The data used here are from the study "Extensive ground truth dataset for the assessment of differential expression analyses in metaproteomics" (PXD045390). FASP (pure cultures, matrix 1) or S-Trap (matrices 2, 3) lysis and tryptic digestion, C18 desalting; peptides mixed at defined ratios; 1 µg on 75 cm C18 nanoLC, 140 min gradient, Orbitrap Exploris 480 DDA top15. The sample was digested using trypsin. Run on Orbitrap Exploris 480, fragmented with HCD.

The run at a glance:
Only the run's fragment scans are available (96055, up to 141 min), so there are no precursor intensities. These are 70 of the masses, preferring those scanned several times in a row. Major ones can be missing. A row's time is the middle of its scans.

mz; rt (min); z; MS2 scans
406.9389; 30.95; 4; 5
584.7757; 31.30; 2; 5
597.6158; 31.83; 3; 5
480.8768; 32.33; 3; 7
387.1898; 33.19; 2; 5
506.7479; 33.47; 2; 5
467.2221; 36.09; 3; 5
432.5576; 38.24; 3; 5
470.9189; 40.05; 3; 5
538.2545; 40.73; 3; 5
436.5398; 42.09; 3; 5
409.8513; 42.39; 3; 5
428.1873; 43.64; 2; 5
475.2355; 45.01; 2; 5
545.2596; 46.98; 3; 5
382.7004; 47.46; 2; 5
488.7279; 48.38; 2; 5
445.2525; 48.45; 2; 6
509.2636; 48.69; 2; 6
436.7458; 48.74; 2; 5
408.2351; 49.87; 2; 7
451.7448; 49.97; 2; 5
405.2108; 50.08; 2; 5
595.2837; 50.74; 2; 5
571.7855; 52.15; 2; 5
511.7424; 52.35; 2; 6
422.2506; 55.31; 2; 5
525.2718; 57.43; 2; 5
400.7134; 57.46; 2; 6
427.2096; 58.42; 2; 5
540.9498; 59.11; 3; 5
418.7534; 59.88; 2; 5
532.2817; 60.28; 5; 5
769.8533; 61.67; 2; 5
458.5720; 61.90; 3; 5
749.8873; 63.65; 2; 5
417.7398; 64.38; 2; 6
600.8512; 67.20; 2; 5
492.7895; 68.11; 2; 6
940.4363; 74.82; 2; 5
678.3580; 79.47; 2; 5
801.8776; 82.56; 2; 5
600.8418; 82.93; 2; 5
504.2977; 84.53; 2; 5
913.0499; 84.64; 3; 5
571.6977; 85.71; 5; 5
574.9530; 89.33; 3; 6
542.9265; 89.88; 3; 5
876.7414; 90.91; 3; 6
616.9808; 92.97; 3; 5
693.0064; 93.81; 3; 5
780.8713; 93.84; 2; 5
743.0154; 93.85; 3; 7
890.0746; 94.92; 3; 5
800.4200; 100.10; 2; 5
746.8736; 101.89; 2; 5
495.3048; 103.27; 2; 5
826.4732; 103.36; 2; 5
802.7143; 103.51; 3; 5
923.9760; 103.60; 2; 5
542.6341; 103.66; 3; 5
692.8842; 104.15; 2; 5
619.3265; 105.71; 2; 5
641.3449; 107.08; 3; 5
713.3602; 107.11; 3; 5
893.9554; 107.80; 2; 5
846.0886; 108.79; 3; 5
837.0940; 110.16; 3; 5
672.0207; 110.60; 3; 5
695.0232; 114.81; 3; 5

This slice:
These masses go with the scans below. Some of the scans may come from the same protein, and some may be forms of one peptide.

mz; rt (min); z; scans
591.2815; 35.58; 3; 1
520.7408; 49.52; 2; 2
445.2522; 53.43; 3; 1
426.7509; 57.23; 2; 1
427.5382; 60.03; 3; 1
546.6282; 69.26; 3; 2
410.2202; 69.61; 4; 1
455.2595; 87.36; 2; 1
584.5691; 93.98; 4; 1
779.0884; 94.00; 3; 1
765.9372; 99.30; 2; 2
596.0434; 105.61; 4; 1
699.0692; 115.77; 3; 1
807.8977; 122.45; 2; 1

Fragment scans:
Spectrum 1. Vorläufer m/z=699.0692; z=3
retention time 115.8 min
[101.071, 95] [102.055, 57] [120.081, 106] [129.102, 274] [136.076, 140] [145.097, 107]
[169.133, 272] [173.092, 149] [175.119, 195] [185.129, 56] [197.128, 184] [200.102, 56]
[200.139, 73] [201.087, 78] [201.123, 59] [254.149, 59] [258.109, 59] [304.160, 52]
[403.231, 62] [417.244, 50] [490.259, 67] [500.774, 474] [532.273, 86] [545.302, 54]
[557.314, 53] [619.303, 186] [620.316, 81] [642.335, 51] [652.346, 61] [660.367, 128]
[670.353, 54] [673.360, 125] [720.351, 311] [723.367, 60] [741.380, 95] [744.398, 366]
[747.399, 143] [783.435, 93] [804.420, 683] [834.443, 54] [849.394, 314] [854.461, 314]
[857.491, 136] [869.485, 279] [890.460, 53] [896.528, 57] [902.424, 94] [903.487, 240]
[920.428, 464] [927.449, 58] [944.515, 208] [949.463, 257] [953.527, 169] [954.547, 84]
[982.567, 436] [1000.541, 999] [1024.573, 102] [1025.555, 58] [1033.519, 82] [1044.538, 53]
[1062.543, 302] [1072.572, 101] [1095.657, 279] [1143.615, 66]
Assigned peaks: y1 at 175.119; y4 at 490.259; y6 at 660.367; y7 at 747.399; y8 at 804.420; y9 at 903.487; y10 at 1000.541; y10(2+) at 500.774; y11(2+) at 557.314; b2 at 200.139; b8 at 869.485; b9 at 982.567; b10 at 1095.657; internal-PVG at 254.149; internal-PWISSV at 670.353; immonium E at 102.055
Ranking:
#1 AKPWISSVLLPVGSGLEVSR (0.99)
From: Methyltransferase (RL2915, Q1MF69, Rhizobium johnstonii)
Likely also present: KPEVDATLVAQSIAQQLER, 3+, precursor 699.39. Ions: y2 at 304.160; y3 at 417.244; y4 at 545.302; y5 at 673.360; b7 at 741.380; y6 at 744.398; b8 at 854.461; y8 at 944.515; b9 at 953.527; y9 at 1072.572; y10 at 1143.615

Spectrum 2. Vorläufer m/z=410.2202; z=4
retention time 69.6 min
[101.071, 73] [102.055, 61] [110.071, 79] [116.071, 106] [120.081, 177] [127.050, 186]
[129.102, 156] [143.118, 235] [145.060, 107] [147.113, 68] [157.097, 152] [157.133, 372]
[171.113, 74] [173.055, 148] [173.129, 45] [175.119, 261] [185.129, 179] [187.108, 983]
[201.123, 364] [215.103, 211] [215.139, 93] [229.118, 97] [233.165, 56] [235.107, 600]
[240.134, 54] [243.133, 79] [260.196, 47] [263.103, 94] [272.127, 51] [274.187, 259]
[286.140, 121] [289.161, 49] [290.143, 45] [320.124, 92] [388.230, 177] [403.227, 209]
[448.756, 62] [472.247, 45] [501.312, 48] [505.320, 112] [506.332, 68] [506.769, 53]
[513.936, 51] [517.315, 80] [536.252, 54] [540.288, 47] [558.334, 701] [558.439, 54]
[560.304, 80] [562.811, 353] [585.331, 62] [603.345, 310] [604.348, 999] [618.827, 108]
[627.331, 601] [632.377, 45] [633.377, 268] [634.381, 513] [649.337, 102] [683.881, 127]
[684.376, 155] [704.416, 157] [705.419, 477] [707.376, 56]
Assigned peaks: y1 at 175.119; y2 at 274.187; y3 at 403.227; y4 at 540.288; y7(2+) at 448.756; y9(2+) at 562.811; y11(2+) at 683.881; b2 at 157.097; b6 at 627.331; a2 at 129.102; internal-GDL at 286.140; immonium E at 102.055; immonium H at 110.071
Ranking:
#1 VGDLELDRLSHEVR (0.99)
From: Two-component response regulator transcriptional regulatory protein (RL1441, Q1MJC4, Rhizobium johnstonii)
Likely also present: DFGLVNR, 2+, precursor 410.72. Ions: b2 at 263.103; y2 at 289.161; b3 at 320.124; y3 at 388.230; y4 at 501.312; y5 at 558.334

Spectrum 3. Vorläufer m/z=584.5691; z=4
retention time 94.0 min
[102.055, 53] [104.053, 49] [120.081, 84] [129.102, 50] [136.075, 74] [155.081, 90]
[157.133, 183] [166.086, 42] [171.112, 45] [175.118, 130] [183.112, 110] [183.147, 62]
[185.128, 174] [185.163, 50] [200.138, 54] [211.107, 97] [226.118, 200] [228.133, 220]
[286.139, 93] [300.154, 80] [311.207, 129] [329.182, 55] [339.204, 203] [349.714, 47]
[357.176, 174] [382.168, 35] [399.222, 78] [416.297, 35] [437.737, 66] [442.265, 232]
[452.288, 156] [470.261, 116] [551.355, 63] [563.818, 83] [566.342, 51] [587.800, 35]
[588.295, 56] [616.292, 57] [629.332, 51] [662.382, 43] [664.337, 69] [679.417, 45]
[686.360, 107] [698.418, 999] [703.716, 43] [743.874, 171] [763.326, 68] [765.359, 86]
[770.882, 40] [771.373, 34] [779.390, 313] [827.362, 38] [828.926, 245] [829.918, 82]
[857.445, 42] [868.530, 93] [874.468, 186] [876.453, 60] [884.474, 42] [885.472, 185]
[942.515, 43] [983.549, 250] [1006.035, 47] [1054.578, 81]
Assigned peaks: y1 at 175.118; y3 at 416.297; y8 at 857.445; y10(2+) at 563.818; y11(2+) at 629.332; y12(2+) at 686.360; y13(2+) at 743.874; y14(2+) at 779.390; y15(2+) at 828.926; y16(2+) at 885.472; y19(2+) at 1006.035; b2 at 228.133; b7 at 679.417; y14-17(2+) at 770.882; b2-17 at 211.107; b7-17 at 662.382; a2 at 200.138; internal-PGA at 226.118; internal-VAD at 286.139; internal-PGAI at 339.204; internal-IVAD at 399.222; internal-PGAII at 452.288; internal-PGAIIV at 551.355; immonium M at 104.053
Ranking:
#1 LNPGAIIVADNMLRPGGDDLKR (0.99)
From: Methyltransferase (RL2915, Q1MF69, Rhizobium johnstonii)
Likely also present: LADGLPLAIER, 2+, precursor 584.34. Ions: b2 at 185.128; b3 at 300.154; b4 at 357.176; b5 at 470.261; y6 at 698.418; y9 at 983.549

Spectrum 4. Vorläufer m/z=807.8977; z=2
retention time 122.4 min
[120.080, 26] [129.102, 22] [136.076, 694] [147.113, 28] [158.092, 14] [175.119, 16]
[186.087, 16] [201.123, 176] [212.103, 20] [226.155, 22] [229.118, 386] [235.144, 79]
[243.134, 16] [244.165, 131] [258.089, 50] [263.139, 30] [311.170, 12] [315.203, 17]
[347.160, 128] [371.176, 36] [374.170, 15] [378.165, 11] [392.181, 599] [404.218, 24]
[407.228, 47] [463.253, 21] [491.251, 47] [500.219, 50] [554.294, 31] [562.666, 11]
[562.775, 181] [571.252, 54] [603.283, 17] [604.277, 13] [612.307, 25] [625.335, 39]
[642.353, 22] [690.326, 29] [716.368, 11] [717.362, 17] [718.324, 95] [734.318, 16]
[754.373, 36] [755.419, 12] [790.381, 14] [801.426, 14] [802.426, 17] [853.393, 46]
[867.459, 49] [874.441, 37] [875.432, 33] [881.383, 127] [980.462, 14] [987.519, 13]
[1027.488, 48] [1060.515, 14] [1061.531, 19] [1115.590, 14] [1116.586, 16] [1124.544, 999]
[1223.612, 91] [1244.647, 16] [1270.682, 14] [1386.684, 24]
Assigned peaks: y1 at 147.113; y2 at 244.165; y3 at 407.228; y4 at 554.294; y5 at 625.335; y6 at 754.373; y7 at 867.459; y8 at 1027.488; y9 at 1124.544; y9(2+) at 562.775; y10 at 1223.612; y10(2+) at 612.307; y11 at 1386.684; b2 at 229.118; b3 at 392.181; b4 at 491.251; y1-18 at 129.102; y2-18 at 226.155; b3-18 at 374.170; a2 at 201.123; a4 at 463.253; internal-YV-28 at 235.144; internal-LE at 243.134; internal-PC[Carbamidomethyl] at 258.089; internal-YV at 263.139; internal-PC[Carbamidomethyl]L at 371.176; internal-PC[Carbamidomethyl]LE at 500.219; internal-PC[Carbamidomethyl]LEA at 571.252; internal-PC[Carbamidomethyl]LEAF at 718.324; immonium F at 120.080; immonium Y at 136.076
Ranking:
#1 DLYVPC[Carbamidomethyl]LEAFYPK (0.99)
From: Methyltransferase (RL2915, Q1MF69, Rhizobium johnstonii)

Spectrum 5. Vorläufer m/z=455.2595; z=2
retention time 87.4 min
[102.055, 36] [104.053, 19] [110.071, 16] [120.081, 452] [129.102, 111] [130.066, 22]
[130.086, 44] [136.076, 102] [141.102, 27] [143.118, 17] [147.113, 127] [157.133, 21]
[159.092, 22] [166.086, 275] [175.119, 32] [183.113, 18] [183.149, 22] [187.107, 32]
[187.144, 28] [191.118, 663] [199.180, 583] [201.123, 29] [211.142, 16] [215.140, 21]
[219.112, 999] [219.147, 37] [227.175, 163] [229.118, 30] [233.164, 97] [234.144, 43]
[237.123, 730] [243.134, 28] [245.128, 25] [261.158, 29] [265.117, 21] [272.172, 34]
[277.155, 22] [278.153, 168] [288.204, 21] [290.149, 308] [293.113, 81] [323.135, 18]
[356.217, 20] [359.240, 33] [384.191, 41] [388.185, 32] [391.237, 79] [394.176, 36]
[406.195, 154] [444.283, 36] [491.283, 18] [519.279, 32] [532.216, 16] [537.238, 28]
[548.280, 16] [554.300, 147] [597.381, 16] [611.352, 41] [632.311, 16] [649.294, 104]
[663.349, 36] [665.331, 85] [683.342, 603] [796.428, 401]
Assigned peaks: y1 at 147.113; y2 at 278.153; y3 at 391.237; y4 at 554.300; y5 at 683.342; y6 at 796.428; b2 at 227.175; b3 at 356.217; b4 at 519.279; y1-18 at 129.102; y1-17 at 130.086; y5-18 at 665.331; a2 at 199.180; a4 at 491.283; internal-LEY-18 at 388.185; internal-LEY at 406.195; internal-EYLM at 537.238; immonium E at 102.055; immonium M at 104.053; immonium Y at 136.076
Ranking:
#1 LLEYLMK (0.99)
From: Two-component response regulator transcriptional regulatory protein (RL1441, Q1MJC4, Rhizobium johnstonii)

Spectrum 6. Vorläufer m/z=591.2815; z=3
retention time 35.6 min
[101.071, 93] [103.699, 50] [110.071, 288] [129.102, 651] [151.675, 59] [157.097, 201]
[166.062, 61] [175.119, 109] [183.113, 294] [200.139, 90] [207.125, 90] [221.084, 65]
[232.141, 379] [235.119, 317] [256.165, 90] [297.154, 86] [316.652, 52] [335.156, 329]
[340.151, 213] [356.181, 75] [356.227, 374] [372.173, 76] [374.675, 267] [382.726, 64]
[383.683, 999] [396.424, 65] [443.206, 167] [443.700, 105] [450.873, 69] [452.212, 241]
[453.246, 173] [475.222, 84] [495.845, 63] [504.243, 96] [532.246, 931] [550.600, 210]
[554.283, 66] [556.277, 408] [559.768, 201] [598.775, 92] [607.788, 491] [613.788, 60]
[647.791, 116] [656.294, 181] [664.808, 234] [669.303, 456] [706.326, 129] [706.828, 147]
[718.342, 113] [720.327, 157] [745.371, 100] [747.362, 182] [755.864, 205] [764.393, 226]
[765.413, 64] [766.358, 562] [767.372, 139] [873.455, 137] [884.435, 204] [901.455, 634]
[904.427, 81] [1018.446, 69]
Assigned peaks: nothing assigned
Ranking: none found

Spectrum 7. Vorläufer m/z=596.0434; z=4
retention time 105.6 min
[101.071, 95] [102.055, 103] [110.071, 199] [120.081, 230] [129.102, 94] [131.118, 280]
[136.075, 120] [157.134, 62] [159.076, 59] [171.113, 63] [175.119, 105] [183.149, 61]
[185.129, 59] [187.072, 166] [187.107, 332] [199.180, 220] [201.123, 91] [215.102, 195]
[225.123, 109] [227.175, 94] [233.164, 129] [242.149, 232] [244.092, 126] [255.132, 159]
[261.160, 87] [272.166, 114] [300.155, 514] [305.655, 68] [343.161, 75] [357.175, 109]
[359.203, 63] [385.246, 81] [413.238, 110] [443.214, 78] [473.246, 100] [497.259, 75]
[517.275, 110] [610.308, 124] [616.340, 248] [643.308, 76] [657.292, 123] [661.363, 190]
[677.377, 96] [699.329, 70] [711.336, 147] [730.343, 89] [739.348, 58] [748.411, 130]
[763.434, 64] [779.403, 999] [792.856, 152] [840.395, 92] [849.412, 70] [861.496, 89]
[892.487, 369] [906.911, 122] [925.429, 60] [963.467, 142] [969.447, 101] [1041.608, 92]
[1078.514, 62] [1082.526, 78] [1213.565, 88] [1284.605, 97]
Assigned peaks: y1 at 175.119; y2 at 272.166; y3 at 359.203; y4 at 473.246; y5 at 610.308; y5(2+) at 305.655; y6 at 739.348; y7 at 840.395; y8 at 969.447; y9 at 1082.526; y10 at 1213.565; y11 at 1284.605; y12(2+) at 711.336; y13(2+) at 792.856; y14(2+) at 849.412; y15(2+) at 906.911; y16(2+) at 963.467; b2 at 242.149; b3 at 357.175; b2-17 at 225.123; internal-QDV at 343.161; internal-DVLD at 443.214; immonium Q at 101.071; immonium E at 102.055; immonium H at 110.071; immonium Y at 136.075
Ranking:
#1 IQDVLDIYHAMIETEHNSPR (0.99)
From: Methyltransferase (RL2915, Q1MF69, Rhizobium johnstonii)

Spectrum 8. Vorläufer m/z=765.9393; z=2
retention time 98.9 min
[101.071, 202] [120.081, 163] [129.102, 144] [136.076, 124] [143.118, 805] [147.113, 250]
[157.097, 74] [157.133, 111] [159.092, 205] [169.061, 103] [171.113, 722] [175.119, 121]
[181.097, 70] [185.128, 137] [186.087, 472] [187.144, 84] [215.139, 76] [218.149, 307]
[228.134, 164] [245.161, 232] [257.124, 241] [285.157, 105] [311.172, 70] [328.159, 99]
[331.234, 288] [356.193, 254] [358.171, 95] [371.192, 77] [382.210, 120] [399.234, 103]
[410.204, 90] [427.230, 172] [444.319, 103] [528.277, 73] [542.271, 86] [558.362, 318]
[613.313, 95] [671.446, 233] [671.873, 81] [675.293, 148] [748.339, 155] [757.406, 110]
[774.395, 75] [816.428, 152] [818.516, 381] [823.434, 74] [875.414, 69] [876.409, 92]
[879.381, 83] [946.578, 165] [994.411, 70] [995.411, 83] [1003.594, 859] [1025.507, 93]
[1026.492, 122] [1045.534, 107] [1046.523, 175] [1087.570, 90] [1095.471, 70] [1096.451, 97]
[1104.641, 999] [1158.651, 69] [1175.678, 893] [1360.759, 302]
Assigned peaks: y1 at 147.113; y2 at 218.149; y3 at 331.234; y4 at 444.319; y5 at 558.362; y6 at 671.446; y7 at 818.516; y8 at 946.578; y9 at 1003.594; y10 at 1104.641; y11 at 1175.678; y13 at 1360.759; b2 at 171.113; b3 at 228.134; b4 at 356.193; b5 at 427.230; b6 at 528.277; y1-18 at 129.102; y11-17 at 1158.651; y13-18(2+) at 671.873; b5-17 at 410.204; a2 at 143.118; a5 at 399.234; internal-VG at 157.097; internal-LA-28 at 157.133; internal-LA at 185.128; internal-GQ at 186.087; internal-GQA at 257.124; internal-VGQ at 285.157; internal-GQAT at 358.171; immonium Q at 101.071; immonium F at 120.081
Ranking:
#1 AVGQATGQFINILAK (0.99)
From: Methyltransferase (RL2915, Q1MF69, Rhizobium johnstonii)
Likely also present: IPSAVGYQPTLATDMGQMQER, 3+, precursor 765.03. Ions: y1 at 175.119; y6 at 748.339; b8 at 816.428; y7 at 879.381; y8 at 994.411

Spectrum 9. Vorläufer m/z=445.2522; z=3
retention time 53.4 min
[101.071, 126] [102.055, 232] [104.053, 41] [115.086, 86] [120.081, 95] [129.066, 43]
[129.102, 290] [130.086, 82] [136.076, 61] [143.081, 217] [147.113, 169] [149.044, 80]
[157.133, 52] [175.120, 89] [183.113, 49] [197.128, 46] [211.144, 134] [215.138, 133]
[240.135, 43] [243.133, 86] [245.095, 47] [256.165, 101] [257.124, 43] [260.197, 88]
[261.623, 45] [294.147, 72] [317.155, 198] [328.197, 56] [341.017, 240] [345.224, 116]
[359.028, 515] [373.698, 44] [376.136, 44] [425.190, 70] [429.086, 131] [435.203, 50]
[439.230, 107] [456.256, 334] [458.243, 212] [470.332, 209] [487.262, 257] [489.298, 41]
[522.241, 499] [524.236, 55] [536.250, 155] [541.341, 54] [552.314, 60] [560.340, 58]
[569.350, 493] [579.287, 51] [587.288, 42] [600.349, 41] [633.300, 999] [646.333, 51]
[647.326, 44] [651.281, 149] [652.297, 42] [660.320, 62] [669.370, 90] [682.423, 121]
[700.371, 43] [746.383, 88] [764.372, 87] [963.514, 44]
Assigned peaks: y1 at 147.113; y2 at 260.197; y4 at 470.332; y8 at 963.514; b2 at 243.133; y1-18 at 129.102; y1-17 at 130.086; a2 at 215.138; immonium Q at 101.071; immonium E at 102.055; immonium Y at 136.076
Ranking:
#1 IEKDYSQPLLK (0.90)
From: Two-component response regulator transcriptional regulatory protein (RL1441, Q1MJC4, Rhizobium johnstonii)
Likely also present: KAGAQLLEPMM[Oxidation]K, 3+, precursor 444.90. Ions: y2 at 294.147; b4 at 328.197; y3 at 425.190; b5 at 456.256; y4 at 522.241; y5 at 651.281; b7 at 682.423; y6 at 764.372

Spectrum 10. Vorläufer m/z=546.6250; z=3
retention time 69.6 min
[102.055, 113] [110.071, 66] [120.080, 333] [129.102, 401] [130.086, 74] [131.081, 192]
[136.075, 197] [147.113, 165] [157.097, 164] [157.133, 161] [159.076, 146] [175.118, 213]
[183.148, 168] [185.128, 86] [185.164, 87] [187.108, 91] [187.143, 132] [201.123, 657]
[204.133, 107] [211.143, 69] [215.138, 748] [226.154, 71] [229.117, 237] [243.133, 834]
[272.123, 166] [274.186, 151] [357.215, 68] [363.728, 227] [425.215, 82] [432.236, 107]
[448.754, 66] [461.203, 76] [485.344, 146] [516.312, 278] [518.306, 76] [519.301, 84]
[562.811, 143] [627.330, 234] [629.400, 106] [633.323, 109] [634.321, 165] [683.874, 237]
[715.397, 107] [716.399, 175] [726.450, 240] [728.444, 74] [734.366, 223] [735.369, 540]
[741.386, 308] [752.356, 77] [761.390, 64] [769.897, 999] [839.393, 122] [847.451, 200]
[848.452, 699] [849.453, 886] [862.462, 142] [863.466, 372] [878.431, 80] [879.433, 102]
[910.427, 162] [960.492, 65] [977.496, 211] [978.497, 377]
The same neutral mass as scan 2, in a different charge state and at about the same time. The peaks in common include scan 2's b2, b6, y1, y2, y7(2+), y9(2+) and y11(2+).
Assigned peaks: y1 at 175.118; y2 at 274.186; y7(2+) at 448.754; y9(2+) at 562.811; y11(2+) at 683.874; y12(2+) at 741.386; y13(2+) at 769.897; b2 at 157.097; b3 at 272.123; b6 at 627.330; y13-17(2+) at 761.390; a2 at 129.102; immonium E at 102.055; immonium H at 110.071
Ranking:
#1 VGDLELDRLSHEVR (0.99)
From: Two-component response regulator transcriptional regulatory protein (RL1441, Q1MJC4, Rhizobium johnstonii)

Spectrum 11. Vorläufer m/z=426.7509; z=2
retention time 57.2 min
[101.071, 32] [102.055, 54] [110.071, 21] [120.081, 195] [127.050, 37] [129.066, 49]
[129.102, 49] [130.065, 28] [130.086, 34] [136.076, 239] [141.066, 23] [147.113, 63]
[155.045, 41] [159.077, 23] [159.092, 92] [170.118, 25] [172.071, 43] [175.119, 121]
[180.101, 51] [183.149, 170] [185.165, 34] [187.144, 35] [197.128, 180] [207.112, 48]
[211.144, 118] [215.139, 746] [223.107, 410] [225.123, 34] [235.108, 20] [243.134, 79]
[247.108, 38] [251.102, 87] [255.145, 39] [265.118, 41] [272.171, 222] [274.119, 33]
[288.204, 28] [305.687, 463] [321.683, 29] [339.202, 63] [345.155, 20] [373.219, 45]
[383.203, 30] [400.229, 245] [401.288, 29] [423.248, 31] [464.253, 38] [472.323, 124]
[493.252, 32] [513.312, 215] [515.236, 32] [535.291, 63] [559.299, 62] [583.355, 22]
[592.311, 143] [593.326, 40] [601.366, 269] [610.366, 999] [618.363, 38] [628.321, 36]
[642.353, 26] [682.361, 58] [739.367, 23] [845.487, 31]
Assigned peaks: y1 at 175.119; y2 at 272.171; y3 at 400.229; y4 at 513.312; y5 at 610.366; y5(2+) at 305.687; b2 at 243.134; y2-17 at 255.145; y3-17 at 383.203; b2-18 at 225.123; a1 at 102.055; a2 at 215.139; internal-IP-28 at 183.149; internal-IP at 211.144; internal-PLQ at 339.202; immonium Q at 101.071
Ranking:
#1 EIPLQPR (0.85)
From: Two-component response regulator transcriptional regulatory protein (RL1441, Q1MJC4, Rhizobium johnstonii)

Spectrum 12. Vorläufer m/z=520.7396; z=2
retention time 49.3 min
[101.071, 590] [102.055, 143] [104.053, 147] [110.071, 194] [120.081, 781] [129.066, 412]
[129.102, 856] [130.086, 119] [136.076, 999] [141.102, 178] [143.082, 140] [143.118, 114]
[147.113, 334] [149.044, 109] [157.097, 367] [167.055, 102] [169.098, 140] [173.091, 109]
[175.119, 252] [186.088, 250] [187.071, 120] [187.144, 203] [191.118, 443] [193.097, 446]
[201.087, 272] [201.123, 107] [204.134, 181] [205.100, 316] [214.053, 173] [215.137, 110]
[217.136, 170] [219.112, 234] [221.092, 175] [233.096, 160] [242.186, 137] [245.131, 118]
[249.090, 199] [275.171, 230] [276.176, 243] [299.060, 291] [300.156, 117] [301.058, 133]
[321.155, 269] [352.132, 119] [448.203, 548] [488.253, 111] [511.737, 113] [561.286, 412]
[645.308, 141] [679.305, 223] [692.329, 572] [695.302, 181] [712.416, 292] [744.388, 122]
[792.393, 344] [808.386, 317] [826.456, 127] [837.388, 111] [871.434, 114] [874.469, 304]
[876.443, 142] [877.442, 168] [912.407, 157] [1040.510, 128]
Assigned peaks: y4 at 448.203; y5 at 561.286; y6 at 692.329; y8 at 912.407; b2 at 129.066; b3 at 186.088; y2-18 at 187.071; y7-18 at 837.388; a2 at 101.071; p-18(2+) at 511.737; internal-GYM at 352.132; internal-MIKD at 488.253; immonium E at 102.055; immonium M at 104.053; immonium Y at 136.076
Ranking:
#1 GAGYMIKDEG (0.99)
From: Two-component response regulator transcriptional regulatory protein (RL1441, Q1MJC4, Rhizobium johnstonii)

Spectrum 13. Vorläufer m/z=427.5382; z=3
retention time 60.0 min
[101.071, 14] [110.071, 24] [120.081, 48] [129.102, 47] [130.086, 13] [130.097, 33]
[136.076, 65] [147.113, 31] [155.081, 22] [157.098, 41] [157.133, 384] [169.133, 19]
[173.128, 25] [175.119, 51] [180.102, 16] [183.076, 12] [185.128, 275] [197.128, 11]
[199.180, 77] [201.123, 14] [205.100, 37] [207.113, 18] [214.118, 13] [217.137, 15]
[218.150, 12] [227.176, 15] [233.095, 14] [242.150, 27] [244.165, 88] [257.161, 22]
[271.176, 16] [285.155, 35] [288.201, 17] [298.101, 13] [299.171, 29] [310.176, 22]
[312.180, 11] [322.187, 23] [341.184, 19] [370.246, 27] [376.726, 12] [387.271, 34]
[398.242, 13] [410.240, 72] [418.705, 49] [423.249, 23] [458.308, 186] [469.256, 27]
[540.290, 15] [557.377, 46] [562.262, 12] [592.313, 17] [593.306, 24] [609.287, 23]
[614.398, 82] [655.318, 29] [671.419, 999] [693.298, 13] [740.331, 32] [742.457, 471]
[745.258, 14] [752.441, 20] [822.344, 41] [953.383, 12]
Assigned peaks: y1 at 147.113; y2 at 310.176; y4 at 562.262; y5 at 693.298; y6 at 822.344; y7 at 953.383; b2 at 227.176; y1-18 at 129.102; y1-17 at 130.086; a2 at 199.180; immonium H at 110.071; immonium Y at 136.076
Ranking:
#1 LITMEMHDYK (0.90)
From: Methyltransferase (RL2915, Q1MF69, Rhizobium johnstonii)
Likely also present: LAGGVAVIR, 2+, precursor 428.27. Ions: y1 at 175.119; b2 at 185.128; b3 at 242.150; y2 at 288.201; b4 at 299.171; y3 at 387.271; b5 at 398.242; y4 at 458.308; y5 at 557.377; y6 at 614.398; y7 at 671.419; y8 at 742.457

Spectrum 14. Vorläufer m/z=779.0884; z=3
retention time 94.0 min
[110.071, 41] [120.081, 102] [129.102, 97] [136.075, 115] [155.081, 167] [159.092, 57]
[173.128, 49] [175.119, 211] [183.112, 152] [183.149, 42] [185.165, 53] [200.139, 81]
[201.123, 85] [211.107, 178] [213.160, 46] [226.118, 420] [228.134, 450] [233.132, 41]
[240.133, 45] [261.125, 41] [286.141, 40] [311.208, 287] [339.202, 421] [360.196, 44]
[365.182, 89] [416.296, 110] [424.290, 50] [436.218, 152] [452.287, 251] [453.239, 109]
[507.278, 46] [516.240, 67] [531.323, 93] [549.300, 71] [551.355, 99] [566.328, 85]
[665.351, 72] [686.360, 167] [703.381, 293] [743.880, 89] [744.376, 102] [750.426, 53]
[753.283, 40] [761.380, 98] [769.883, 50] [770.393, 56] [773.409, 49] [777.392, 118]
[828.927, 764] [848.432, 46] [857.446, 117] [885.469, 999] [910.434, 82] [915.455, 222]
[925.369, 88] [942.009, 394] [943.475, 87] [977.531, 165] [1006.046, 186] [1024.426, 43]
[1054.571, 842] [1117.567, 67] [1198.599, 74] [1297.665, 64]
The same neutral mass as scan 3, in a different charge state and at about the same time. The peaks in common include scan 3's y1, y3, y8, y12(2+), y13(2+), y15(2+), y16(2+) and y19(2+).
Assigned peaks: y1 at 175.119; y3 at 416.296; y4 at 531.323; y6 at 703.381; y8 at 857.446; y9(2+) at 507.278; y12(2+) at 686.360; y13(2+) at 743.880; y15(2+) at 828.927; y16(2+) at 885.469; y17(2+) at 942.009; y18(2+) at 977.531; y19(2+) at 1006.046; y20(2+) at 1054.571; b2 at 228.134; b6 at 566.328; y14-18(2+) at 770.393; b2-17 at 211.107; b4-17 at 365.182; b5-17 at 436.218; b6-17 at 549.300; a2 at 200.139; p-17(3+) at 773.409; internal-PG at 155.081; internal-IV-28 at 185.165; internal-IV at 213.160; internal-PGA at 226.118; internal-VAD at 286.141; internal-PGAI at 339.202; internal-PGAII at 452.287; internal-PGAIIV at 551.355; y13(2+) 13C at 744.376
Ranking:
#1 LNPGAIIVADNMLRPGGDDLKR (0.99)
From: Methyltransferase (RL2915, Q1MF69, Rhizobium johnstonii)

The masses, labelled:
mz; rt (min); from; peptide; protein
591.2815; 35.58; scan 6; no label; -
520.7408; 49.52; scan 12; GAGYMIKDEG; Two-component response regulator transcriptional regulatory protein (Q1MJC4)
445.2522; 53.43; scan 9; IEKDYSQPLLK; Two-component response regulator transcriptional regulatory protein (Q1MJC4)
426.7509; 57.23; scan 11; EIPLQPR; Two-component response regulator transcriptional regulatory protein (Q1MJC4)
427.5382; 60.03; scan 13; LITMEMHDYK; Methyltransferase (Q1MF69)
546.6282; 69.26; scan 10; VGDLELDRLSHEVR; Two-component response regulator transcriptional regulatory protein (Q1MJC4)
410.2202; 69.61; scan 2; VGDLELDRLSHEVR; Two-component response regulator transcriptional regulatory protein (Q1MJC4)
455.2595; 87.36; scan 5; LLEYLMK; Two-component response regulator transcriptional regulatory protein (Q1MJC4)
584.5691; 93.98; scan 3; LNPGAIIVADNMLRPGGDDLKR; Methyltransferase (Q1MF69)
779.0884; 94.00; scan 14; LNPGAIIVADNMLRPGGDDLKR; Methyltransferase (Q1MF69)
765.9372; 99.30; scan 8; AVGQATGQFINILAK; Methyltransferase (Q1MF69)
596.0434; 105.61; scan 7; IQDVLDIYHAMIETEHNSPR; Methyltransferase (Q1MF69)
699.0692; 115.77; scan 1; AKPWISSVLLPVGSGLEVSR; Methyltransferase (Q1MF69)
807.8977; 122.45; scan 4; DLYVPC[Carbamidomethyl]LEAFYPK; Methyltransferase (Q1MF69)

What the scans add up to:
- Scans 1, 3, 4, 7, 8, 13 and 14: 6 peptides of Methyltransferase (RL2915, Q1MF69, Rhizobium johnstonii). These scans cover residues 41-60, 77-91, 123-132, 177-211 and 218-237 of its 239 residues.
- Scans 2, 5, 9, 10, 11 and 12: 5 peptides of Two-component response regulator transcriptional regulatory protein (RL1441, Q1MJC4, Rhizobium johnstonii). These scans cover residues 153-166, 171-177, 181-187, 225-235 and 239-248 of its 248 residues.